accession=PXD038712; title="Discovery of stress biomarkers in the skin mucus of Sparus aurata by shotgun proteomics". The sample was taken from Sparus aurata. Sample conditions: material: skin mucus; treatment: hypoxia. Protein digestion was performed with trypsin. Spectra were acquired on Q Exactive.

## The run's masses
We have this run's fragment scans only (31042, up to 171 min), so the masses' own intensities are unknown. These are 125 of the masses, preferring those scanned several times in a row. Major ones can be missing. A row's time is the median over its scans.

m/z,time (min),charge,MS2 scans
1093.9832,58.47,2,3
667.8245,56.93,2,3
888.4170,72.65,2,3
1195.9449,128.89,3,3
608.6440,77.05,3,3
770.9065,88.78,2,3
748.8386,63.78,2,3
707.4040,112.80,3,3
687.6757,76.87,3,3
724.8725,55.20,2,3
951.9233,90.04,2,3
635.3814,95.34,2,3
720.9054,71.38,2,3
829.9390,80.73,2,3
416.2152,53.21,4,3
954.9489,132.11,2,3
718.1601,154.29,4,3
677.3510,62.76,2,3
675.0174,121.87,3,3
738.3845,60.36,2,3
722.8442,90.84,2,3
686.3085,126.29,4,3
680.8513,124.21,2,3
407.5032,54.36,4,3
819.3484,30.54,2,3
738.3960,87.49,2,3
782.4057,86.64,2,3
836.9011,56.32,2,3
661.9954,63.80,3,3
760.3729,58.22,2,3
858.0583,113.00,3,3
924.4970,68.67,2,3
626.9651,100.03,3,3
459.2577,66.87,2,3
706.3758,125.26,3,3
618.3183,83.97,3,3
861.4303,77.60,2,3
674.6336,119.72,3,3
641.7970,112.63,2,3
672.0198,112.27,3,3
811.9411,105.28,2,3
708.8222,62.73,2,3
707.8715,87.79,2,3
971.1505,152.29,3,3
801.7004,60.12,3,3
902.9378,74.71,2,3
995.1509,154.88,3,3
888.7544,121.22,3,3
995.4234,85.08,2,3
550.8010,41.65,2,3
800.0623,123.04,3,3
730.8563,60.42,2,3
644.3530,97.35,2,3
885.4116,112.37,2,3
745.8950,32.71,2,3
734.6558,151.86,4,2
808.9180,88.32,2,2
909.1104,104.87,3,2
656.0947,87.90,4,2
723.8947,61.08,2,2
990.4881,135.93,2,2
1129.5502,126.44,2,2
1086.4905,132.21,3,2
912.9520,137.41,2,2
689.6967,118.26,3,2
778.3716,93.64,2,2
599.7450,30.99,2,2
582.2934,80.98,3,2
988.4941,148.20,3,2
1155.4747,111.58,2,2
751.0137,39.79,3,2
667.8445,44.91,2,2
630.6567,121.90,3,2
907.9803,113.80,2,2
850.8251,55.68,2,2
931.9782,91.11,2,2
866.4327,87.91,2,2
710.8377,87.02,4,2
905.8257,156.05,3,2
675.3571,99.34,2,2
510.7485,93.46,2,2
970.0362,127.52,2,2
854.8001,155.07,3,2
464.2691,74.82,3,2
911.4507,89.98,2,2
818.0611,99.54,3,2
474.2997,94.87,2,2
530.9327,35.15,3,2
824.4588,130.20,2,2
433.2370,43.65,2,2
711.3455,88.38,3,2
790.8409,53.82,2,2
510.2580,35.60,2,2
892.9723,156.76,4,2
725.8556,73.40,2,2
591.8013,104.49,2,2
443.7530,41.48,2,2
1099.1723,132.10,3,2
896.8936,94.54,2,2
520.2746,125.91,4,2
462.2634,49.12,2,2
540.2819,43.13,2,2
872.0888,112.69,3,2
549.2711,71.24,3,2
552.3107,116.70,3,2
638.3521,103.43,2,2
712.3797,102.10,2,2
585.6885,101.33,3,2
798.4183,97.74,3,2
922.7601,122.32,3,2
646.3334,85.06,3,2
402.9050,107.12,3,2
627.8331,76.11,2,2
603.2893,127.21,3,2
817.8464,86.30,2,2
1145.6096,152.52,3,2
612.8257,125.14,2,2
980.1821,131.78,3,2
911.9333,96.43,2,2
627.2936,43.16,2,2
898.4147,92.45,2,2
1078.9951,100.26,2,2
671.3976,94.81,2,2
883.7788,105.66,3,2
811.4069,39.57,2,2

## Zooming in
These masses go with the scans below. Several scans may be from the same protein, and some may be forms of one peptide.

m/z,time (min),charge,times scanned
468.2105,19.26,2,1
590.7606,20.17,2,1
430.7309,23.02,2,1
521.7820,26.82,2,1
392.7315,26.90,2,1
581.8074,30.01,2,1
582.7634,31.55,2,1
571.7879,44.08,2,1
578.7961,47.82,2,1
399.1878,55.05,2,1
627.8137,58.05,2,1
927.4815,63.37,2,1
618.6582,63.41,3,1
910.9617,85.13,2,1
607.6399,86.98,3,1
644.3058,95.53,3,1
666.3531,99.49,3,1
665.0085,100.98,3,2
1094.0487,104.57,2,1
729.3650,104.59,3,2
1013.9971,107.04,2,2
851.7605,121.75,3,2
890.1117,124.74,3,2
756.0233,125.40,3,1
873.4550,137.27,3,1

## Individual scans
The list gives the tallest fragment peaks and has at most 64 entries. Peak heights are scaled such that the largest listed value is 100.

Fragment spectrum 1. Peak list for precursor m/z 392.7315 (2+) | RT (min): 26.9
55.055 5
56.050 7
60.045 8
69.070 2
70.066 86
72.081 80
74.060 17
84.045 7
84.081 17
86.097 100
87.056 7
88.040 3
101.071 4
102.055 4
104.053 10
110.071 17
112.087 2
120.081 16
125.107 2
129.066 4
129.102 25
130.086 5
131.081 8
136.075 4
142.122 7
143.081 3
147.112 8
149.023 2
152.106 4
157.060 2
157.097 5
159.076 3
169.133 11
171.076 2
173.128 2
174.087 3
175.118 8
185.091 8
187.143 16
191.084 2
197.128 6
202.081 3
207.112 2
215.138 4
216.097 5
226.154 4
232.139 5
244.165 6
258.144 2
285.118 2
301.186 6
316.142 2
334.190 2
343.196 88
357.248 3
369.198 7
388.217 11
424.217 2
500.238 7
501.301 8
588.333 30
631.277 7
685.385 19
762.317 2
Call: VPSISGPK
Certainty: 99%
Alternative assignments: none
Protein: AHNAK nucleoprotein (AHNAK, A0A671VWS5)
Marked peaks:
m/z 147.112: y1+
m/z 244.165: y2+
m/z 301.186: y3+
m/z 388.217: y4+
m/z 501.301: y5+
m/z 588.333: y6+
m/z 685.385: y7+
m/z 343.196: y7++
m/z 197.128: b2+
m/z 129.102: y1-H2O+
m/z 130.086: y1-NH3+
m/z 226.154: y2-H2O+
m/z 334.190: y7-H2O++
m/z 169.133: a2+
m/z 157.097: PS-CO internal
m/z 185.091: PS internal
m/z 258.144: ISG internal
m/z 60.045: immonium S
m/z 70.066: immonium P
m/z 72.081: immonium V
m/z 84.081: immonium K-NH3
m/z 86.097: immonium L/I

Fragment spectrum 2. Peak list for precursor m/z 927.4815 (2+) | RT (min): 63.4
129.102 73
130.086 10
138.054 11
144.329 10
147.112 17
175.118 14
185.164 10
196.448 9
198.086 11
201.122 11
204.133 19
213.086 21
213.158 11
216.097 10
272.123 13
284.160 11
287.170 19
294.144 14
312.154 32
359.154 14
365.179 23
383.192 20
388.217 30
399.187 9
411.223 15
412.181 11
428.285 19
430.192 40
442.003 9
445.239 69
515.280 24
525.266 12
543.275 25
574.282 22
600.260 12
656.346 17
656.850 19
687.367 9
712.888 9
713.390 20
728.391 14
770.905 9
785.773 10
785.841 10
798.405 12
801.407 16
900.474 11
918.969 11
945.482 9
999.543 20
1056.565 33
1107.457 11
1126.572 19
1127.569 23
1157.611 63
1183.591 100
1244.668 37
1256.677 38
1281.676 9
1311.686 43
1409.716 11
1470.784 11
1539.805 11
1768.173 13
Call: ASGVDIKGPEVNIEGPSGK
Certainty: 99%
Alternative assignments: none
Protein: AHNAK nucleoprotein (AHNAK, A0A671VWS5)
Marked peaks:
m/z 147.112: y1+
m/z 204.133: y2+
m/z 388.217: y4+
m/z 445.239: y5+
m/z 574.282: y6+
m/z 687.367: y7+
m/z 801.407: y8+
m/z 900.474: y9+
m/z 1126.572: y11+
m/z 1183.591: y12+
m/z 1311.686: y13+
m/z 656.346: y13++
m/z 712.888: y14++
m/z 1539.805: y15+
m/z 216.097: b3+
m/z 430.192: b5+
m/z 543.275: b6+
m/z 728.391: b8+
m/z 1409.716: b14+
m/z 129.102: y1-H2O+
m/z 130.086: y1-NH3+
m/z 198.086: b3-H2O+
m/z 412.181: b5-H2O+
m/z 525.266: b6-H2O+
m/z 515.280: a6+
m/z 918.969: prec-NH3++
m/z 272.123: GVD internal
m/z 359.154: SGVD internal
m/z 383.192: GPEV internal
m/z 656.850: y13++ 13C
m/z 1127.569: y11+ 13C

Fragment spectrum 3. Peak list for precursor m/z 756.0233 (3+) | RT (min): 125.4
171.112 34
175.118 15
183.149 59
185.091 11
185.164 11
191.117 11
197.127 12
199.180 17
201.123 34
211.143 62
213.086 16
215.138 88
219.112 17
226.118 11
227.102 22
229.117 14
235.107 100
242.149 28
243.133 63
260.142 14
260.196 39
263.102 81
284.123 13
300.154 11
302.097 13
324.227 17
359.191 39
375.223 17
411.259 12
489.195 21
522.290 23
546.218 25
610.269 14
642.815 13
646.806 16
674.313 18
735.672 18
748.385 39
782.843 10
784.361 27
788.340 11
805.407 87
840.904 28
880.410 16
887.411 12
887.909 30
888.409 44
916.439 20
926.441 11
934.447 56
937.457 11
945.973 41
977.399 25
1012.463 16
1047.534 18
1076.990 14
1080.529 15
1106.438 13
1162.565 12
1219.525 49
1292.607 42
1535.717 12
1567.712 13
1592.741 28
Call: IEGDMKGPEFDIEGPEFDIK
Certainty: 99%
Alternative assignments: none
Protein: AHNAK nucleoprotein (AHNAK, A0A671VWS5)
Marked peaks:
m/z 260.196: y2+
m/z 375.223: y3+
m/z 522.290: y4+
m/z 748.385: y6+
m/z 805.407: y7+
m/z 934.447: y8+
m/z 1047.534: y9+
m/z 1162.565: y10+
m/z 1535.717: y13+
m/z 1592.741: y14+
m/z 926.441: y16++
m/z 1012.463: y18++
m/z 1076.990: y19++
m/z 243.133: b2+
m/z 300.154: b3+
m/z 546.218: b5+
m/z 674.313: b6+
m/z 1219.525: b11+
m/z 610.269: b11++
m/z 916.439: y8-H2O+
m/z 1292.607: y11-NH3+
m/z 646.806: y11-NH3++
m/z 215.138: a2+
m/z 201.123: DI-CO internal
m/z 227.102: PE internal
m/z 229.117: DI internal
m/z 260.142: MK internal
m/z 284.123: GPE internal
m/z 302.097: EGD internal
m/z 489.195: PEFD internal
Probable co-eluting peptide: DFIPLLSSTPDTVSYRDPDK, 3+, precursor 756.05. Ions: b2+ 263.102, y3+ 359.191, y7+ 880.410, y9+ 1080.529, y14+ 1567.712

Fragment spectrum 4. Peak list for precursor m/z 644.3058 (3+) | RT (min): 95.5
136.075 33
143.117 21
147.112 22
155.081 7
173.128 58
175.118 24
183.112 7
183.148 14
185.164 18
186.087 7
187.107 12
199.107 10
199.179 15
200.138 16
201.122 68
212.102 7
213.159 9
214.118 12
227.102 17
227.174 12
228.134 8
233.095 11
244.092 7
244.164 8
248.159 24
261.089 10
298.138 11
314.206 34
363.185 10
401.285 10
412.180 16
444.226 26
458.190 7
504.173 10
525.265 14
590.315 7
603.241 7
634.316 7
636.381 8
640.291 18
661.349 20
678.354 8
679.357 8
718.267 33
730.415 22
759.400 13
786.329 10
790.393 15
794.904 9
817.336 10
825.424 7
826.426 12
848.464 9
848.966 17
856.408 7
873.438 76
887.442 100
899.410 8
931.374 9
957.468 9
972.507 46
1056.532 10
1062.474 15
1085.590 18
Call: MEGADVDVNLPEANIDTK
Certainty: 99%
Alternative assignments: none
Protein: AHNAK nucleoprotein (AHNAK, A0A671VWS5)
Marked peaks:
m/z 147.112: y1+
m/z 248.159: y2+
m/z 363.185: y3+
m/z 590.315: y5+
m/z 661.349: y6+
m/z 790.393: y7+
m/z 887.442: y8+
m/z 444.226: y8++
m/z 261.089: b2+
m/z 504.173: b5+
m/z 603.241: b6+
m/z 718.267: b7+
m/z 817.336: b8+
m/z 931.374: b9+
m/z 233.095: a2+
m/z 244.092: GAD internal
m/z 298.138: PEA internal
m/z 412.180: PEAN internal
m/z 525.265: PEANI internal
m/z 640.291: PEANID internal

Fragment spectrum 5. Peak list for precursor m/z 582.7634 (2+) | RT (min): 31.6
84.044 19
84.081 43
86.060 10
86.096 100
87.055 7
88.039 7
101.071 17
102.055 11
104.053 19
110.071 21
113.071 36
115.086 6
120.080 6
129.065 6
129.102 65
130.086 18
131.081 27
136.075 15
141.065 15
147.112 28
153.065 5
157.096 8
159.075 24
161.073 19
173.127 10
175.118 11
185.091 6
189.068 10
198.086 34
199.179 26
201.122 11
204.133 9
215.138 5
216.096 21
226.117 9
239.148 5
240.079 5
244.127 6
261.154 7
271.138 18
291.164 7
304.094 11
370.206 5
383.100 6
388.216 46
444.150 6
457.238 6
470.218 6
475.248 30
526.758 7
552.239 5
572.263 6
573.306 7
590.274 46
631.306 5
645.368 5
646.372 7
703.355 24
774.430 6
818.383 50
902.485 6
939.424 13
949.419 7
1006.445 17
Call: GTGMDIDSPSGK
Certainty: 99%
Alternative assignments: none
Protein: AHNAK nucleoprotein (AHNAK, A0A671VWS5)
Marked peaks:
m/z 147.112: y1+
m/z 204.133: y2+
m/z 291.164: y3+
m/z 388.216: y4+
m/z 475.248: y5+
m/z 590.274: y6+
m/z 703.355: y7+
m/z 818.383: y8+
m/z 949.419: y9+
m/z 1006.445: y10+
m/z 159.075: b2+
m/z 216.096: b3+
m/z 129.102: y1-H2O+
m/z 130.086: y1-NH3+
m/z 370.206: y4-H2O+
m/z 457.238: y5-H2O+
m/z 572.263: y6-H2O+
m/z 141.065: b2-H2O+
m/z 198.086: b3-H2O+
m/z 444.150: b5-H2O+
m/z 131.081: a2+
m/z 157.096: SP-CO internal
m/z 161.073: GM-CO internal
m/z 185.091: SP internal
m/z 189.068: GM internal
m/z 304.094: GMD internal
m/z 84.081: immonium K-NH3
m/z 86.096: immonium L/I
m/z 88.039: immonium D
m/z 104.053: immonium M

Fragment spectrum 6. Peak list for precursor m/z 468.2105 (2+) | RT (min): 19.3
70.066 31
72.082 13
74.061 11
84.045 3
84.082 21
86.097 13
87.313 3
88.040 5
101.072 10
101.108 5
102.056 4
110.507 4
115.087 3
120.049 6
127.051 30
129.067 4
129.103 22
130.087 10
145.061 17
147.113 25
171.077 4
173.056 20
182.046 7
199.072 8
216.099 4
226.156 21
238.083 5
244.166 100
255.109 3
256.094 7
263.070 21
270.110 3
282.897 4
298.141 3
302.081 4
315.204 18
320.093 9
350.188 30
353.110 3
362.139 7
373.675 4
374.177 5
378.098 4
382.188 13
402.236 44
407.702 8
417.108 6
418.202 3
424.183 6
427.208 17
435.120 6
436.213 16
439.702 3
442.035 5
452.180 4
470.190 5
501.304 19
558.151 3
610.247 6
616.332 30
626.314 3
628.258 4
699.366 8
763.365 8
Call: GDM[Oxidation]DVSAPK
Certainty: 99%
Alternative assignments: none
Protein: AHNAK nucleoprotein (AHNAK, A0A671VWS5)
Marked peaks:
m/z 147.113: y1+
m/z 244.166: y2+
m/z 315.204: y3+
m/z 402.236: y4+
m/z 501.304: y5+
m/z 616.332: y6+
m/z 763.365: y7+
m/z 382.188: y7++
m/z 439.702: y8++
m/z 173.056: b2+
m/z 320.093: b3+
m/z 435.120: b4+
m/z 129.103: y1-H2O+
m/z 130.087: y1-NH3+
m/z 226.156: y2-H2O+
m/z 699.366: y7-CH4SO+
m/z 350.188: y7-CH4SO++
m/z 373.675: y7-NH3++
m/z 407.702: y8-CH4SO++
m/z 256.094: b3-CH4SO+
m/z 302.081: b3-H2O+
m/z 417.108: b4-H2O+
m/z 470.190: b5-CH4SO+
m/z 628.258: b7-CH4SO+
m/z 145.061: a2+
m/z 436.213: prec-CH4SO++
m/z 263.070: DM[Oxidation] internal
m/z 362.139: M[Oxidation]DV internal
m/z 378.098: DM[Oxidation]D internal
m/z 70.066: immonium P
m/z 72.082: immonium V
m/z 84.082: immonium K-NH3
m/z 88.040: immonium D
m/z 101.108: immonium K

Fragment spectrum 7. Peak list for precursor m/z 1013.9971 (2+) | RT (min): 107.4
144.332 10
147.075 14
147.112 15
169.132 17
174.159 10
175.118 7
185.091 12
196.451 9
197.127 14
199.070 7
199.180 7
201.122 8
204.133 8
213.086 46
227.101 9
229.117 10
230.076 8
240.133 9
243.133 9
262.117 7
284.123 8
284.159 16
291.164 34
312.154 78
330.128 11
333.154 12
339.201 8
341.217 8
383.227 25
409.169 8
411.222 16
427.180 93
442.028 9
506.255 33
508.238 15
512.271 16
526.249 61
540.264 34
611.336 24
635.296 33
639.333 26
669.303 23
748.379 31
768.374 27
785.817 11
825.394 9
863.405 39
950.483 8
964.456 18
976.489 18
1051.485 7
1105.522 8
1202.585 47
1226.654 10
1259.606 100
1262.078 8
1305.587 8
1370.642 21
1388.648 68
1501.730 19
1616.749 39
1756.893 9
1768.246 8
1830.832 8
Call: VPDVDIEGPEIDIESQSGK
Certainty: 99%
Alternative assignments: none
Protein: AHNAK nucleoprotein (AHNAK, A0A671VWS5)
Marked peaks:
m/z 147.112: y1+
m/z 204.133: y2+
m/z 291.164: y3+
m/z 506.255: y5+
m/z 635.296: y6+
m/z 748.379: y7+
m/z 863.405: y8+
m/z 976.489: y9+
m/z 1105.522: y10+
m/z 1202.585: y11+
m/z 1259.606: y12+
m/z 1388.648: y13+
m/z 1501.730: y14+
m/z 1616.749: y15+
m/z 964.456: y18++
m/z 197.127: b2+
m/z 312.154: b3+
m/z 411.222: b4+
m/z 526.249: b5+
m/z 639.333: b6+
m/z 768.374: b7+
m/z 825.394: b8+
m/z 1051.485: b10+
m/z 1370.642: y13-H2O+
m/z 508.238: b5-H2O+
m/z 169.132: a2+
m/z 284.159: a3+
m/z 383.227: a4+
m/z 611.336: a6+
m/z 185.091: PD-CO internal
m/z 201.122: DI-CO internal
m/z 213.086: PD internal
m/z 227.101: PE internal
m/z 229.117: DI internal
m/z 243.133: IE internal
m/z 284.123: EGP internal
m/z 330.128: DVD internal
m/z 427.180: PDVD internal
m/z 540.264: PDVDI internal
m/z 669.303: PDVDIE internal

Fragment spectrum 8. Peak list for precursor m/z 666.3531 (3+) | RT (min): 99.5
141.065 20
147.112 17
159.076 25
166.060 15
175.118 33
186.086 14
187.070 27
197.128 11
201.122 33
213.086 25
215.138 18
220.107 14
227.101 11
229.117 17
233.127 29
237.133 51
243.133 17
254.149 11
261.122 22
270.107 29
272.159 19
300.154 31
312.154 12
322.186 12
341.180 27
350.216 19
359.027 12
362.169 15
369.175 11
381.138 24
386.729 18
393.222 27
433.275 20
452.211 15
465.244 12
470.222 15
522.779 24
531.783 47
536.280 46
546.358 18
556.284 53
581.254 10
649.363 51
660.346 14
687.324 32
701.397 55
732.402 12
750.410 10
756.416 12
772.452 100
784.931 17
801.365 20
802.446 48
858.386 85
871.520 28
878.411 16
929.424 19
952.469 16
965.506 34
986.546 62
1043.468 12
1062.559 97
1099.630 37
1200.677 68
Call: ADIEGPDVTIDVPEIGTKK
Certainty: 99%
Alternative assignments: none
Protein: AHNAK nucleoprotein (AHNAK, A0A671VWS5)
Marked peaks:
m/z 147.112: y1+
m/z 433.275: y4+
m/z 546.358: y5+
m/z 772.452: y7+
m/z 386.729: y7++
m/z 871.520: y8+
m/z 986.546: y9+
m/z 1099.630: y10+
m/z 1200.677: y11+
m/z 756.416: y14++
m/z 784.931: y15++
m/z 187.070: b2+
m/z 300.154: b3+
m/z 159.076: a2+
m/z 272.159: a3+
m/z 660.346: prec-H2O+++
m/z 270.107: GPD internal
m/z 312.154: PDV internal
m/z 369.175: GPDV internal
Probable co-eluting peptide: VHLDAITSDNAGNMYAFR, 3+, precursor 665.65. Ions: y1+ 175.118, b2+ 237.133, y2+ 322.186, b3+ 350.216, y3+ 393.222, b4+ 465.244, b5+ 536.280, y4+ 556.284, b6+ 649.363, y5+ 687.324, b7+ 750.410, y6+ 801.365, y7+ 858.386, y8+ 929.424, b9+ 952.469, y9+ 1043.468

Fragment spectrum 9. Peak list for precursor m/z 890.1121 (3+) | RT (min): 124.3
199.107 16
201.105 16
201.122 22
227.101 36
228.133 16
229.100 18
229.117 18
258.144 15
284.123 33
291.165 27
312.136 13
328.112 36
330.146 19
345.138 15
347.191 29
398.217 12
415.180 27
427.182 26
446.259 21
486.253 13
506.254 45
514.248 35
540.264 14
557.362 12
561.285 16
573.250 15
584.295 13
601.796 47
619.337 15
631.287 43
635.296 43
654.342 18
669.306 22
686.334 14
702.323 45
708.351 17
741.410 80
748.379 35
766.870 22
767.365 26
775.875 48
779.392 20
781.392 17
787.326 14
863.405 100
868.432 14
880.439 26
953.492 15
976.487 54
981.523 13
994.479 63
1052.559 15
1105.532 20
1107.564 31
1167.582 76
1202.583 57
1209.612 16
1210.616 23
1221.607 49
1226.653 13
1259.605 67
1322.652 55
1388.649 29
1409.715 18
Against scan 7, this peptide measures about 641.33 Da heavier. The peaks in common include scan 7's y6+, y7+, y8+, y9+, y10+, y11+, y12+ and y13+. Moved by the same mass: scan 7's b3+ to 953.492 (b9+ here), b4+ to 1052.559 (b10+ here), b5+ to 1167.582 (b11+ here), b7+ to 1409.715 (b13+ here).
Call: ADIDVKVPDVDIEGPEIDIESQSGK
Certainty: 99%
Alternative assignments: none
Protein: AHNAK nucleoprotein (AHNAK, A0A671VWS5)
Marked peaks:
m/z 291.165: y3+
m/z 506.254: y5+
m/z 635.296: y6+
m/z 748.379: y7+
m/z 863.405: y8+
m/z 976.487: y9+
m/z 1105.532: y10+
m/z 1202.583: y11+
m/z 601.796: y11++
m/z 1259.605: y12+
m/z 1388.649: y13+
m/z 415.180: b4+
m/z 514.248: b5+
m/z 741.410: b7+
m/z 953.492: b9+
m/z 1052.559: b10+
m/z 1167.582: b11+
m/z 584.295: b11++
m/z 1409.715: b13+
m/z 486.253: a5+
m/z 199.107: PE-CO internal
m/z 201.122: DI-CO internal
m/z 227.101: PE internal
m/z 229.117: DI internal
m/z 284.123: EGP internal
m/z 345.138: ESQ internal
m/z 427.182: PDVD internal
m/z 540.264: PDVDI internal
m/z 669.306: PDVDIE internal

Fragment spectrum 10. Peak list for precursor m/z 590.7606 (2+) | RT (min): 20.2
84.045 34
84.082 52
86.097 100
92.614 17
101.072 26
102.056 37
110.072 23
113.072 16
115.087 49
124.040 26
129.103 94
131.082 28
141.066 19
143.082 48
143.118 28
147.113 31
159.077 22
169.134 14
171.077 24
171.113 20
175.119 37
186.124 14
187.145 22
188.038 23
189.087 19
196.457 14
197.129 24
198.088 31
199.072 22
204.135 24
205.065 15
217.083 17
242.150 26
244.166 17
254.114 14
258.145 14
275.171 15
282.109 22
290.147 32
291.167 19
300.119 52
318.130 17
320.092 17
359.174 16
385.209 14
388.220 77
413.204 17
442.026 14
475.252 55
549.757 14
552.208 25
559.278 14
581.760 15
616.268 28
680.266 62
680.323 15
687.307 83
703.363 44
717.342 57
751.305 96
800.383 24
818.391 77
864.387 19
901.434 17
Compared with scan 5, this peptide measures about 15.99 Da heavier. The peaks in common include scan 5's b2+, y1+, y2+, y3+, y4+, y5+, y7+ and y8+.
Call: GTGM[Oxidation]DIDSPSGK
Certainty: 99%
Alternative assignments: none
Protein: AHNAK nucleoprotein (AHNAK, A0A671VWS5)
Marked peaks:
m/z 147.113: y1+
m/z 204.135: y2+
m/z 291.167: y3+
m/z 388.220: y4+
m/z 475.252: y5+
m/z 703.363: y7+
m/z 818.391: y8+
m/z 159.077: b2+
m/z 129.103: y1-H2O+
m/z 186.124: y2-H2O+
m/z 800.383: y8-H2O+
m/z 901.434: y9-CH4SO+
m/z 141.066: b2-H2O+
m/z 198.088: b3-H2O+
m/z 131.082: a2+
m/z 581.760: prec-H2O++
m/z 282.109: DSP-H2O internal
m/z 300.119: DSP internal
m/z 320.092: GM[Oxidation]D internal
m/z 413.204: IDSP internal
m/z 84.082: immonium K-NH3
m/z 86.097: immonium L/I

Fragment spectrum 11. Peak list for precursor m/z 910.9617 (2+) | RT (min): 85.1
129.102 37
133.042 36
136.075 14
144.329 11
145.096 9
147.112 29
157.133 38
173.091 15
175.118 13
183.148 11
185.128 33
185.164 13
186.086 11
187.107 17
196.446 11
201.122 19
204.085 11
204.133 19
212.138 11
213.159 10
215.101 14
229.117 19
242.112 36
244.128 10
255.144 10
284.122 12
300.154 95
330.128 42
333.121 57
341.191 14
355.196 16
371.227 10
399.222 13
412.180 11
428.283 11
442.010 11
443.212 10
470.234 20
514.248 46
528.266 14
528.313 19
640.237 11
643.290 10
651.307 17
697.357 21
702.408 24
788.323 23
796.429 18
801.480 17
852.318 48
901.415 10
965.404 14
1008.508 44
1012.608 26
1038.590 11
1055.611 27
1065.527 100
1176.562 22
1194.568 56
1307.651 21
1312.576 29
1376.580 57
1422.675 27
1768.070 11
Call: AIDVDIEGPDVNIEGHK
Certainty: 90%
Alternative assignments: none
Protein: AHNAK nucleoprotein (AHNAK, A0A671VWS5)
Marked peaks:
m/z 147.112: y1+
m/z 341.191: y3+
m/z 470.234: y4+
m/z 697.357: y6+
m/z 796.429: y7+
m/z 1008.508: y9+
m/z 1065.527: y10+
m/z 1194.568: y11+
m/z 1307.651: y12+
m/z 1422.675: y13+
m/z 185.128: b2+
m/z 300.154: b3+
m/z 399.222: b4+
m/z 514.248: b5+
m/z 129.102: y1-H2O+
m/z 1176.562: y11-H2O+
m/z 157.133: a2+
m/z 371.227: a4+
m/z 284.122: EGP internal
m/z 330.128: DVD internal
m/z 443.212: IDVD internal

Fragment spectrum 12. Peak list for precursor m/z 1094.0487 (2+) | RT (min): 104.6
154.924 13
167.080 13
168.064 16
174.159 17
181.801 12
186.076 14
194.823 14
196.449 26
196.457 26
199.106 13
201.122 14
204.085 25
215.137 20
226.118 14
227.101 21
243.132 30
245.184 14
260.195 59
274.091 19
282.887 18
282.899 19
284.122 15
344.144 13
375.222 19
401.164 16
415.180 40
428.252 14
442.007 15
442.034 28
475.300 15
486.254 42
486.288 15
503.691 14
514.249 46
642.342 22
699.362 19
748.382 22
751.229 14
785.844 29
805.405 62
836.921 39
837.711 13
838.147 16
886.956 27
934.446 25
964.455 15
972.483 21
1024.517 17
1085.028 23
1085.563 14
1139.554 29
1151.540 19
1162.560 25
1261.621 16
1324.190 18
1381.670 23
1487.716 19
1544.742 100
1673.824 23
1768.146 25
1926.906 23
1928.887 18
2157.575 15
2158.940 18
Call: IEGDVKGPEVDIEGPEFDIK picked at isotope +1
Certainty: 99%
Alternative assignments: none
Protein: AHNAK nucleoprotein (AHNAK, A0A671VWS5)
Marked peaks:
m/z 260.195: y2+
m/z 375.222: y3+
m/z 748.382: y6+
m/z 805.405: y7+
m/z 934.446: y8+
m/z 1162.560: y10+
m/z 1261.621: y11+
m/z 1487.716: y13+
m/z 1544.742: y14+
m/z 836.921: y15++
m/z 972.483: y18++
m/z 243.132: b2+
m/z 415.180: b4+
m/z 514.249: b5+
m/z 642.342: b6+
m/z 699.362: b7+
m/z 1024.517: b10+
m/z 1139.554: b11+
m/z 1381.670: b13+
m/z 1926.906: b18+
m/z 215.137: a2+
m/z 486.254: a5+
m/z 1085.028: prec-NH3++
m/z 199.106: PE-CO internal
m/z 227.101: PE internal
m/z 284.122: GPE internal
m/z 344.144: EVD internal
m/z 401.164: EGDV internal

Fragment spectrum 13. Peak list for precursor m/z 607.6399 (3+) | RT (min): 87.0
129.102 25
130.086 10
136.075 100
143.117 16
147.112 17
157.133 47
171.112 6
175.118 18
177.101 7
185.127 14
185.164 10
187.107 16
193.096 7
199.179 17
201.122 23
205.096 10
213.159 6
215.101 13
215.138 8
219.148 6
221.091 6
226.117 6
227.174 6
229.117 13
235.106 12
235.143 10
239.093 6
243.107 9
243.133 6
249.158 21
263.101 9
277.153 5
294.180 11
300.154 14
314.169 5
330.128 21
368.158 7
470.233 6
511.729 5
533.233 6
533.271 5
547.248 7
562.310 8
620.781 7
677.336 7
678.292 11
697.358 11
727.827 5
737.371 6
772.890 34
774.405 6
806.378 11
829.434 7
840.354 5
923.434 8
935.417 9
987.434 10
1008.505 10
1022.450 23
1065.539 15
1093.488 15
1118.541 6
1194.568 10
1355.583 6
The same neutral mass as scan 11, at another charge, but 2 min later. Shared peaks include scan 11's b2+, b3+, y1+, y4+, y6+, y9+ and y11+.
Call: AIDVDIEGPDVNIEGHK
Certainty: 99%
Alternative assignments: none
Protein: AHNAK nucleoprotein (AHNAK, A0A671VWS5)
Marked peaks:
m/z 147.112: y1+
m/z 470.233: y4+
m/z 697.358: y6+
m/z 1008.505: y9+
m/z 533.271: y10++
m/z 1194.568: y11+
m/z 185.127: b2+
m/z 300.154: b3+
m/z 129.102: y1-H2O+
m/z 130.086: y1-NH3+
m/z 157.133: a2+
m/z 330.128: DVD internal

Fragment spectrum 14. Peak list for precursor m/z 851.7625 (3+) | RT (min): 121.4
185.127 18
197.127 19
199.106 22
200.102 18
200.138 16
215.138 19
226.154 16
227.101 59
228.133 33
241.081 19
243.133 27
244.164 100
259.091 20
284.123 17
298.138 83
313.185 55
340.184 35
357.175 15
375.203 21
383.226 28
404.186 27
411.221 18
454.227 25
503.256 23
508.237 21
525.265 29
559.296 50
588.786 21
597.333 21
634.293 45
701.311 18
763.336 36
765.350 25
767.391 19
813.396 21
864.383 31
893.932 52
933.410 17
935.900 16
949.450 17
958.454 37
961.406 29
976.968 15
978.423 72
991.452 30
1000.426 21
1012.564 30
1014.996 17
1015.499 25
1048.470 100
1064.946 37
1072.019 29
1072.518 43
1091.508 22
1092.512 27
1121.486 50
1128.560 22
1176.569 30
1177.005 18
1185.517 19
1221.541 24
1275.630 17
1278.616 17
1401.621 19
Call: APEINIEGPELDVKGPEGGFEMPK
Certainty: 90%
Alternative assignments: none
Protein: AHNAK nucleoprotein (AHNAK, A0A671VWS5)
Marked peaks:
m/z 244.164: y2+
m/z 375.203: y3+
m/z 765.350: y7+
m/z 991.452: y9+
m/z 1048.470: y10+
m/z 1176.569: y11+
m/z 588.786: y11++
m/z 1275.630: y12+
m/z 893.932: y17++
m/z 958.454: y18++
m/z 1014.996: y19++
m/z 1072.019: y20++
m/z 1128.560: y21++
m/z 298.138: b3+
m/z 411.221: b4+
m/z 525.265: b5+
m/z 767.391: b7+
m/z 1278.616: b12+
m/z 226.154: y2-H2O+
m/z 634.293: y5-NH3+
m/z 949.450: y18-H2O++
m/z 508.237: b5-NH3+
m/z 383.226: a4+
m/z 284.123: EGP internal
m/z 340.184: PEI internal
m/z 357.175: EIN internal
m/z 454.227: PEIN internal
m/z 1015.499: y19++ 13C
m/z 1072.518: y20++ 13C

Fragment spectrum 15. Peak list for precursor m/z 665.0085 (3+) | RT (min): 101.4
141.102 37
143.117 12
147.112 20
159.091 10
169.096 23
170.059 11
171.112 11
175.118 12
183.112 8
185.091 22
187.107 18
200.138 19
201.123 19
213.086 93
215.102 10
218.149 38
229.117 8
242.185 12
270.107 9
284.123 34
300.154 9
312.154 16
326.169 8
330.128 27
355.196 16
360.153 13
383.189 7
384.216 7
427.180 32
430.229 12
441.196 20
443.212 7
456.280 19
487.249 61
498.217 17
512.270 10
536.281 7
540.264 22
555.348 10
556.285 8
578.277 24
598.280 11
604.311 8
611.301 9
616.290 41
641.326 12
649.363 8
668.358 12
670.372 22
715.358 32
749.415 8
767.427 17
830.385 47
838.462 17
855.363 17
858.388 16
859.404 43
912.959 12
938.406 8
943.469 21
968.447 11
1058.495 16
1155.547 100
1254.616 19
Call: APDVDIKVPDIDVEGPDAK
Certainty: 99%
Alternative assignments: none
Protein: AHNAK nucleoprotein (AHNAK, A0A671VWS5)
Marked peaks:
m/z 147.112: y1+
m/z 218.149: y2+
m/z 430.229: y4+
m/z 487.249: y5+
m/z 616.290: y6+
m/z 715.358: y7+
m/z 830.385: y8+
m/z 943.469: y9+
m/z 1058.495: y10+
m/z 1155.547: y11+
m/z 578.277: y11++
m/z 1254.616: y12+
m/z 912.959: y17++
m/z 641.326: y18+++
m/z 169.096: b2+
m/z 284.123: b3+
m/z 383.189: b4+
m/z 498.217: b5+
m/z 611.301: b6+
m/z 838.462: b8+
m/z 200.138: y2-H2O+
m/z 201.123: y2-NH3+
m/z 598.280: y6-H2O+
m/z 141.102: a2+
m/z 355.196: a4+
m/z 185.091: PD-CO internal
m/z 187.107: DV-CO internal
m/z 213.086: PD internal
m/z 215.102: DV internal
m/z 229.117: DI internal
m/z 242.185: IK internal
m/z 270.107: GPD internal
m/z 312.154: PDV internal
m/z 326.169: PDI internal
m/z 330.128: DVD internal
m/z 427.180: PDVD internal
m/z 441.196: PDID internal
m/z 443.212: DVDI internal
m/z 456.280: VDIK internal
m/z 540.264: PDVDI internal
m/z 668.358: PDVDIK internal

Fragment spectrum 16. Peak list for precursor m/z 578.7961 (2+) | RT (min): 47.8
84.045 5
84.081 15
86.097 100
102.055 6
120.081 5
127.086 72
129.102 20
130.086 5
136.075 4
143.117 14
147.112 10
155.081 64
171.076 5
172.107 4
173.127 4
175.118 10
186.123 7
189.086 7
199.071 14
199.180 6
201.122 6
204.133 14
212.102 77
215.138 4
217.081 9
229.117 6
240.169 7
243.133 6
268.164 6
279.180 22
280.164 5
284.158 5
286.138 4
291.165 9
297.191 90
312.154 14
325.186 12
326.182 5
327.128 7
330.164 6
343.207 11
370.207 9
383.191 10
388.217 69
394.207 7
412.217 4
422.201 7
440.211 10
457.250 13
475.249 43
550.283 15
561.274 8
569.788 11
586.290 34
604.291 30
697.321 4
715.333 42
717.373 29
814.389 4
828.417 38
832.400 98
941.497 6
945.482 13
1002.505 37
Call: GPGIDIESPSGK
Certainty: 99%
Alternative assignments: none
Protein: AHNAK nucleoprotein (AHNAK, A0A671VWS5)
Marked peaks:
m/z 147.112: y1+
m/z 204.133: y2+
m/z 291.165: y3+
m/z 388.217: y4+
m/z 475.249: y5+
m/z 604.291: y6+
m/z 717.373: y7+
m/z 832.400: y8+
m/z 945.482: y9+
m/z 1002.505: y10+
m/z 550.283: y11++
m/z 155.081: b2+
m/z 212.102: b3+
m/z 325.186: b4+
m/z 440.211: b5+
m/z 129.102: y1-H2O+
m/z 130.086: y1-NH3+
m/z 186.123: y2-H2O+
m/z 370.207: y4-H2O+
m/z 814.389: y8-H2O+
m/z 422.201: b5-H2O+
m/z 127.086: a2+
m/z 297.191: a4+
m/z 412.217: a5+
m/z 569.788: prec-H2O++
m/z 201.122: ID-CO internal
m/z 215.138: IE-CO internal
m/z 229.117: ID internal
m/z 243.133: IE internal
m/z 268.164: PGI internal
m/z 286.138: GID internal
m/z 383.191: PGID internal
m/z 84.045: immonium E-H2O
m/z 84.081: immonium K-NH3
m/z 86.097: immonium L/I
m/z 102.055: immonium E
Probable co-eluting peptide: ESILEENPAR, 2+, precursor 579.29. Ions: y1+ 175.118, b2+ 217.081, b3+ 330.164, y3+ 343.207, y4+ 457.250, y5+ 586.290, y6+ 715.333, y7+ 828.417, y8+ 941.497

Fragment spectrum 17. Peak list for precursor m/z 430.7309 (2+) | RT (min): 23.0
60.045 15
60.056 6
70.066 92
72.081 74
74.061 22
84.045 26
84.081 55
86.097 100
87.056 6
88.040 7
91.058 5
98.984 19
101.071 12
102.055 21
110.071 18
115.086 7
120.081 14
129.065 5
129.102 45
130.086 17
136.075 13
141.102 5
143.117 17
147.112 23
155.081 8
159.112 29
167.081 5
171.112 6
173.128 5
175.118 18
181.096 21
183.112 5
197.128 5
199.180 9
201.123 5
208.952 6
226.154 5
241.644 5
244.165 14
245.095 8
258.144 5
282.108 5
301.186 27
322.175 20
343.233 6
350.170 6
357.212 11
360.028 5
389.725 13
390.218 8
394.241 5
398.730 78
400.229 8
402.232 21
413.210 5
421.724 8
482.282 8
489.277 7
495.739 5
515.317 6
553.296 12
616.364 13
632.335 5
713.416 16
Call: M[Oxidation]PTITGPK
Certainty: 99%
Alternative assignments: none
Protein: AHNAK nucleoprotein (AHNAK, A0A671VWS5)
Marked peaks:
m/z 147.112: y1+
m/z 244.165: y2+
m/z 301.186: y3+
m/z 402.232: y4+
m/z 515.317: y5+
m/z 616.364: y6+
m/z 713.416: y7+
m/z 357.212: y7++
m/z 245.095: b2+
m/z 129.102: y1-H2O+
m/z 130.086: y1-NH3+
m/z 226.154: y2-H2O+
m/z 181.096: b2-CH4SO+
m/z 553.296: b6-CH4SO+
m/z 398.730: prec-CH4SO++
m/z 421.724: prec-H2O++
m/z 70.066: immonium P
m/z 74.061: immonium T
m/z 84.081: immonium K-NH3
m/z 86.097: immonium L/I

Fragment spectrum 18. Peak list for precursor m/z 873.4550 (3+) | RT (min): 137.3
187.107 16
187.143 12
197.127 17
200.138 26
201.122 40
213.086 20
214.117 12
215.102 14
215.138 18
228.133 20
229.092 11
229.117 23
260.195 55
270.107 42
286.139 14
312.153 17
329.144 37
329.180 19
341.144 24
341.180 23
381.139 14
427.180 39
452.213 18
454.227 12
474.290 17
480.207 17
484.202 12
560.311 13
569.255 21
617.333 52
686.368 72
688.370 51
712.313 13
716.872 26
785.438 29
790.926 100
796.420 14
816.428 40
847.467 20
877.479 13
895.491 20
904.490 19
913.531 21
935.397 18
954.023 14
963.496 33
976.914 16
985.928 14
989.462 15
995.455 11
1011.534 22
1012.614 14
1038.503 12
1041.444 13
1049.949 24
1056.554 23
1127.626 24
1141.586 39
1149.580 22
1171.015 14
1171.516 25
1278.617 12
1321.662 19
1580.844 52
Call: VEGPDVDVNLPGADIDVKVPDVDIK
Certainty: 99%
Alternative assignments: none
Protein: AHNAK nucleoprotein (AHNAK, A0A671VWS5)
Marked peaks:
m/z 260.195: y2+
m/z 474.290: y4+
m/z 686.368: y6+
m/z 785.438: y7+
m/z 913.531: y8+
m/z 1127.626: y10+
m/z 1580.844: y15+
m/z 790.926: y15++
m/z 847.467: y16++
m/z 904.490: y17++
m/z 954.023: y18++
m/z 1011.534: y19++
m/z 229.117: b2+
m/z 286.139: b3+
m/z 712.313: b7+
m/z 1038.503: b10+
m/z 895.491: y17-H2O++
m/z 480.207: b5-H2O+
m/z 201.122: a2+
m/z 270.107: GPD internal
m/z 312.153: PDV internal
m/z 329.144: DVN internal
m/z 341.144: PGAD internal
m/z 427.180: PDVD internal
m/z 454.227: PGADI internal
m/z 569.255: PGADID internal

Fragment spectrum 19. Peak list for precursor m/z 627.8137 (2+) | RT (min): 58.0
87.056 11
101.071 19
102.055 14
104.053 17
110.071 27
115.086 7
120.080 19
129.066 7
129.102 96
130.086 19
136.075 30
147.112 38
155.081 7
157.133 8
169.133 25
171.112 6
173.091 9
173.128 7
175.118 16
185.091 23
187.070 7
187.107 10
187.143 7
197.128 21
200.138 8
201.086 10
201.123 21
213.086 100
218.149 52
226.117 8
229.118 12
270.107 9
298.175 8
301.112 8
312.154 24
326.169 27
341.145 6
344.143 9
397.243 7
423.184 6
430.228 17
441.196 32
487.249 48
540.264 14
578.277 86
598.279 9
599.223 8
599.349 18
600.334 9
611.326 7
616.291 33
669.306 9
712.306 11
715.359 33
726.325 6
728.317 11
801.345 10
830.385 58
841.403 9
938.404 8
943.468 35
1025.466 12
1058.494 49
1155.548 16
Against scan 15, this peptide measures about 738.39 Da lighter. Shared peaks include that scan's y5+, y6+, y7+, y8+, y9+, y10+, y11+ and y11++.
Call: VPDIDVEGPDAK
Certainty: 99%
Alternative assignments: none
Protein: AHNAK nucleoprotein (AHNAK, A0A671VWS5)
Marked peaks:
m/z 147.112: y1+
m/z 218.149: y2+
m/z 430.228: y4+
m/z 487.249: y5+
m/z 616.291: y6+
m/z 715.359: y7+
m/z 830.385: y8+
m/z 943.468: y9+
m/z 1058.494: y10+
m/z 1155.548: y11+
m/z 578.277: y11++
m/z 197.128: b2+
m/z 312.154: b3+
m/z 540.264: b5+
m/z 129.102: y1-H2O+
m/z 130.086: y1-NH3+
m/z 200.138: y2-H2O+
m/z 201.123: y2-NH3+
m/z 598.279: y6-H2O+
m/z 169.133: a2+
m/z 155.081: GP internal
m/z 185.091: PD-CO internal
m/z 187.070: EG internal
m/z 213.086: PD internal
m/z 229.118: DI internal
m/z 270.107: GPD internal
m/z 326.169: PDI internal
m/z 341.145: GPDA internal
m/z 344.143: DID internal
m/z 441.196: PDID internal
m/z 669.306: PDIDVE internal
m/z 102.055: immonium E

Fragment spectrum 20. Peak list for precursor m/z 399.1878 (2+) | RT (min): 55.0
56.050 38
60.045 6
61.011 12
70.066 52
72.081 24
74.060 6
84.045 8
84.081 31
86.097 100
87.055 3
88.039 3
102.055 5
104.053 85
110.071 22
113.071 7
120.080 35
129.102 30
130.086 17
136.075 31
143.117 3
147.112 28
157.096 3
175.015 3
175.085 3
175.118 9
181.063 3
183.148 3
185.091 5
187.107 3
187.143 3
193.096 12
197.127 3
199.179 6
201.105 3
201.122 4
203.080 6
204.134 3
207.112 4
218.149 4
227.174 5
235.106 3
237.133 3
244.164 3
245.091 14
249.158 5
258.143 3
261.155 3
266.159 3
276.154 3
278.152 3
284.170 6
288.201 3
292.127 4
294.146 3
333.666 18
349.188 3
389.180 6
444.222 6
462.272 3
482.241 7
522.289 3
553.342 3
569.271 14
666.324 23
Call: MPSFGMK
Certainty: 98%
Alternative assignments: none
Protein: AHNAK nucleoprotein (AHNAK, A0A671VWS5)
Marked peaks:
m/z 147.112: y1+
m/z 278.152: y2+
m/z 482.241: y4+
m/z 569.271: y5+
m/z 666.324: y6+
m/z 333.666: y6++
m/z 129.102: y1-H2O+
m/z 130.086: y1-NH3+
m/z 201.105: a2+
m/z 292.127: SFG internal
m/z 389.180: PSFG internal
m/z 60.045: immonium S
m/z 70.066: immonium P
m/z 84.081: immonium K-NH3
m/z 104.053: immonium M
m/z 120.080: immonium F

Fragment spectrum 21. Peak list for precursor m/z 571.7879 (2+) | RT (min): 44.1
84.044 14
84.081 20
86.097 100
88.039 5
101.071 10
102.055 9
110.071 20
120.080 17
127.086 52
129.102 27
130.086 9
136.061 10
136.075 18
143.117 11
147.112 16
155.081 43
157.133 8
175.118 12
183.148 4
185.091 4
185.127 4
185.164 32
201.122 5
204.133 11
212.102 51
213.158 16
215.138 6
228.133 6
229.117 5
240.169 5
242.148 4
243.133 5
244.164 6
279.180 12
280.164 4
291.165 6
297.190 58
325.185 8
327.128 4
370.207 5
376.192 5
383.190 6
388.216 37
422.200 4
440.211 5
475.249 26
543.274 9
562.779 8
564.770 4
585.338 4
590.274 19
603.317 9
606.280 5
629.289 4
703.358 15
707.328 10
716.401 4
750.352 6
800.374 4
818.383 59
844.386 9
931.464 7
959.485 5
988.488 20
Call: GPGIDIDSPSGK
Certainty: 99%
Alternative assignments: none
Protein: AHNAK nucleoprotein (AHNAK, A0A671VWS5)
Marked peaks:
m/z 147.112: y1+
m/z 204.133: y2+
m/z 291.165: y3+
m/z 388.216: y4+
m/z 475.249: y5+
m/z 590.274: y6+
m/z 703.358: y7+
m/z 818.383: y8+
m/z 931.464: y9+
m/z 988.488: y10+
m/z 543.274: y11++
m/z 155.081: b2+
m/z 212.102: b3+
m/z 325.185: b4+
m/z 440.211: b5+
m/z 129.102: y1-H2O+
m/z 130.086: y1-NH3+
m/z 370.207: y4-H2O+
m/z 800.374: y8-H2O+
m/z 422.200: b5-H2O+
m/z 127.086: a2+
m/z 297.190: a4+
m/z 562.779: prec-H2O++
m/z 185.091: SP internal
m/z 201.122: ID-CO internal
m/z 229.117: ID internal
m/z 383.190: PGID internal
m/z 84.081: immonium K-NH3
m/z 86.097: immonium L/I
m/z 88.039: immonium D
Probable co-eluting peptide: IVLEEGNLHTTEGSGR, 3+, precursor 571.29. Ions: y1+ 175.118, b2+ 213.158, y4+ 376.192, y6+ 606.280, y7+ 707.328, y8+ 844.386

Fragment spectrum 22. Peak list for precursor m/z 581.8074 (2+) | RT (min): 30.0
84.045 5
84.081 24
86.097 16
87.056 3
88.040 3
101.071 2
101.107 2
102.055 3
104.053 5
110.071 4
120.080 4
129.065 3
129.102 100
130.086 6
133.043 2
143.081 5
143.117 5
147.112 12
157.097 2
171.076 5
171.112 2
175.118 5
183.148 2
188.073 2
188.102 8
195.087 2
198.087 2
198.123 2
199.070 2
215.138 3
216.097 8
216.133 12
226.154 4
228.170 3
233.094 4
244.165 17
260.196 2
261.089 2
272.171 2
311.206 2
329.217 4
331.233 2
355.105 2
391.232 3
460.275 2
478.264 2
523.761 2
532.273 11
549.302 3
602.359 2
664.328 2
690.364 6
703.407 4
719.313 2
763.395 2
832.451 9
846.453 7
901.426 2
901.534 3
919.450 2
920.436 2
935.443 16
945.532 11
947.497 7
Call: VKGDVDASFPK
Certainty: 99%
Alternative assignments: none
Protein: AHNAK nucleoprotein (AHNAK, A0A671VWS5)
Marked peaks:
m/z 147.112: y1+
m/z 244.165: y2+
m/z 391.232: y3+
m/z 478.264: y4+
m/z 549.302: y5+
m/z 664.328: y6+
m/z 763.395: y7+
m/z 935.443: y9+
m/z 532.273: y10++
m/z 228.170: b2+
m/z 919.450: b9+
m/z 129.102: y1-H2O+
m/z 130.086: y1-NH3+
m/z 226.154: y2-H2O+
m/z 523.761: y10-NH3++
m/z 84.081: immonium K-NH3
m/z 88.040: immonium D
m/z 101.107: immonium K
m/z 120.080: immonium F
Probable co-eluting peptide: SKIETNLVTR, 2+, precursor 580.84. Ions: y1+ 175.118, b2+ 216.133, b3+ 329.217, y5+ 602.359, y6+ 703.407, y7+ 832.451, y8+ 945.532

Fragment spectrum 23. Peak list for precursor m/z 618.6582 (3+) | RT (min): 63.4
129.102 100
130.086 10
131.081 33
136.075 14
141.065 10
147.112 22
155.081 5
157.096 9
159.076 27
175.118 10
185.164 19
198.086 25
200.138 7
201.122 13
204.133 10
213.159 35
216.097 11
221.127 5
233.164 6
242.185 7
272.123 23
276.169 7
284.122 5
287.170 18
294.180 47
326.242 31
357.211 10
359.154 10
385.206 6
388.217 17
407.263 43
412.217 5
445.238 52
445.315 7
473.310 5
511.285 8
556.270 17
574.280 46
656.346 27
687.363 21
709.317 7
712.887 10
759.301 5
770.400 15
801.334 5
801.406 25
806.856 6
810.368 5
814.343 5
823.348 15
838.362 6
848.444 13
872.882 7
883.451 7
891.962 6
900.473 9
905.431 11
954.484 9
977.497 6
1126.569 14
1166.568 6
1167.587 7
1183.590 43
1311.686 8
Same neutral mass as scan 2, at another charge and at about the same time. The peaks in common include that scan's y7+, y8+, y9+, y11+, y12+, y13+, y13++ and y14++.
Call: ASGVDIKGPEVNIEGPSGK
Certainty: 99%
Alternative assignments: none
Protein: AHNAK nucleoprotein (AHNAK, A0A671VWS5)
Marked peaks:
m/z 147.112: y1+
m/z 204.133: y2+
m/z 388.217: y4+
m/z 445.238: y5+
m/z 574.280: y6+
m/z 687.363: y7+
m/z 801.406: y8+
m/z 900.473: y9+
m/z 1126.569: y11+
m/z 1183.590: y12+
m/z 1311.686: y13+
m/z 656.346: y13++
m/z 712.887: y14++
m/z 770.400: y15++
m/z 848.444: y17++
m/z 891.962: y18++
m/z 159.076: b2+
m/z 216.097: b3+
m/z 954.484: b10+
m/z 1167.587: b12+
m/z 129.102: y1-H2O+
m/z 130.086: y1-NH3+
m/z 556.270: y6-H2O+
m/z 883.451: y9-NH3+
m/z 1166.568: y12-NH3+
m/z 141.065: b2-H2O+
m/z 198.086: b3-H2O+
m/z 131.081: a2+
m/z 155.081: GP internal
m/z 157.096: GV internal
m/z 242.185: IK internal
m/z 272.123: GVD internal
m/z 284.122: GPE internal
m/z 357.211: DIK internal
m/z 359.154: SGVD internal
m/z 385.206: GVDI internal
m/z 412.217: KGPE internal

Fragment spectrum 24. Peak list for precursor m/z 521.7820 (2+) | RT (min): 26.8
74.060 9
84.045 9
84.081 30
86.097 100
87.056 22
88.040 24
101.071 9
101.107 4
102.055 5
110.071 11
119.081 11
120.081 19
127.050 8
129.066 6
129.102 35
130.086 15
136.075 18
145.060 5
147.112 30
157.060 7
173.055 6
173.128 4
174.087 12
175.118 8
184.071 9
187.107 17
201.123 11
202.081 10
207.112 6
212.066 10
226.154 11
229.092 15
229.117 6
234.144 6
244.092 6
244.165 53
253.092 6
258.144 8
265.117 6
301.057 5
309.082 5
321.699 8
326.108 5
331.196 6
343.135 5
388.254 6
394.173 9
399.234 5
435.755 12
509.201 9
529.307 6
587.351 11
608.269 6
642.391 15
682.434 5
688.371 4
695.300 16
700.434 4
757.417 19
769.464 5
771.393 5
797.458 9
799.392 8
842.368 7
Call: GDIDIREPK
Certainty: 99%
Alternative assignments: none
Protein: AHNAK nucleoprotein (AHNAK, A0A671VWS5)
Marked peaks:
m/z 147.112: y1+
m/z 244.165: y2+
m/z 529.307: y4+
m/z 642.391: y5+
m/z 321.699: y5++
m/z 757.417: y6+
m/z 435.755: y7++
m/z 173.055: b2+
m/z 799.392: b7+
m/z 129.102: y1-H2O+
m/z 130.086: y1-NH3+
m/z 226.154: y2-H2O+
m/z 145.060: a2+
m/z 258.144: a3+
m/z 771.393: a7+
m/z 399.234: IRE internal
m/z 84.045: immonium E-H2O
m/z 84.081: immonium K-NH3
m/z 86.097: immonium L/I
m/z 88.040: immonium D
m/z 101.107: immonium K
m/z 102.055: immonium E

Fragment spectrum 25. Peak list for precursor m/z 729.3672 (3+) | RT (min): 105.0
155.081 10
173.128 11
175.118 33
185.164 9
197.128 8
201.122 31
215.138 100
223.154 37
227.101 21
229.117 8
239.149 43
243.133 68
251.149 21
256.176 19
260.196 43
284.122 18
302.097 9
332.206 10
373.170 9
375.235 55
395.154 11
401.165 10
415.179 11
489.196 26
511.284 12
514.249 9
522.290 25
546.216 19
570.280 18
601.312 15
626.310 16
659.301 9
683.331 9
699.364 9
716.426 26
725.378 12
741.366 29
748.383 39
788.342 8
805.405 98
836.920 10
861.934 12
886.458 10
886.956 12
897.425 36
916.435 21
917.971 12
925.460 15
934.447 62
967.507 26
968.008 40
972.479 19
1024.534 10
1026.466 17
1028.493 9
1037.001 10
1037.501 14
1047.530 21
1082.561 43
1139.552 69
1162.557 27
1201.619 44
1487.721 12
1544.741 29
Call: IEGDVKGPEVDIEGPEFDIK
Certainty: 99%
Alternative assignments: none
Protein: AHNAK nucleoprotein (AHNAK, A0A671VWS5)
Marked peaks:
m/z 260.196: y2+
m/z 522.290: y4+
m/z 748.383: y6+
m/z 805.405: y7+
m/z 934.447: y8+
m/z 1047.530: y9+
m/z 1162.557: y10+
m/z 1487.721: y13+
m/z 1544.741: y14+
m/z 836.920: y15++
m/z 886.458: y16++
m/z 972.479: y18++
m/z 1037.001: y19++
m/z 243.133: b2+
m/z 415.179: b4+
m/z 514.249: b5+
m/z 699.364: b7+
m/z 925.460: b9+
m/z 1024.534: b10+
m/z 1139.552: b11+
m/z 570.280: b11++
m/z 916.435: y8-H2O+
m/z 1028.493: y19-NH3++
m/z 897.425: b17-H2O++
m/z 215.138: a2+
m/z 155.081: GP internal
m/z 201.122: EV-CO internal
m/z 227.101: PE internal
m/z 229.117: EV internal
m/z 284.122: GPE internal
m/z 302.097: EGD internal
m/z 401.165: EGDV internal
m/z 489.196: PEFD internal
m/z 886.956: y16++ 13C
m/z 1037.501: y19++ 13C

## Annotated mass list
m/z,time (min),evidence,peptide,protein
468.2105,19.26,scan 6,GDM[Oxidation]DVSAPK,AHNAK
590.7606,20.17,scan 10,GTGM[Oxidation]DIDSPSGK,AHNAK
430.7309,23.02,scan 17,M[Oxidation]PTITGPK,AHNAK
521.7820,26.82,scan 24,GDIDIREPK,AHNAK
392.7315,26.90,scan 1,VPSISGPK,AHNAK
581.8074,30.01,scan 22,VKGDVDASFPK,AHNAK
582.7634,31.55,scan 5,GTGMDIDSPSGK,AHNAK
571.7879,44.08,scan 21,GPGIDIDSPSGK,AHNAK
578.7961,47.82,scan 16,GPGIDIESPSGK,AHNAK
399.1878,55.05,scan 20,MPSFGMK,AHNAK
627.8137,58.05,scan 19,VPDIDVEGPDAK,AHNAK
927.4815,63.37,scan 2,ASGVDIKGPEVNIEGPSGK,AHNAK
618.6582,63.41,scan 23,ASGVDIKGPEVNIEGPSGK,AHNAK
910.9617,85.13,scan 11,AIDVDIEGPDVNIEGHK,AHNAK
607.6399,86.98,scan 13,AIDVDIEGPDVNIEGHK,AHNAK
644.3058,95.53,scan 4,MEGADVDVNLPEANIDTK,AHNAK
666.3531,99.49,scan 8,ADIEGPDVTIDVPEIGTKK,AHNAK
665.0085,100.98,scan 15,APDVDIKVPDIDVEGPDAK,AHNAK
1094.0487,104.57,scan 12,IEGDVKGPEVDIEGPEFDIK picked at isotope +1,AHNAK
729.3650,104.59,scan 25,IEGDVKGPEVDIEGPEFDIK,AHNAK
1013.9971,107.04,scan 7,VPDVDIEGPEIDIESQSGK,AHNAK
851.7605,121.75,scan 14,APEINIEGPELDVKGPEGGFEMPK,AHNAK
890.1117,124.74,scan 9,ADIDVKVPDVDIEGPEIDIESQSGK,AHNAK
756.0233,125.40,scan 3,IEGDMKGPEFDIEGPEFDIK,AHNAK
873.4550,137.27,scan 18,VEGPDVDVNLPGADIDVKVPDVDIK,AHNAK

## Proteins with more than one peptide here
- Scans 1, 2, 3, 4, 5, 6, 7, 8, 9, 10, 11, 12, 13, 14, 15, 16, 17, 18, 19, 20, 21, 22, 23, 24 and 25: 21 peptides of AHNAK nucleoprotein (AHNAK, A0A671VWS5). These scans cover residues 1484-1500, 1538-1556, 1877-1894, 1943-1953, 2278-2285, 2616-2627, 2847-2865, 2873-2880, 2908-2926, 3078-3101, 3139-3150, 3485-3496, 3829-3848, 3871-3895, 4543-4562, 4954-4978, 5401-5407, 5423-5431 and 6004-6012 of its 6582 residues.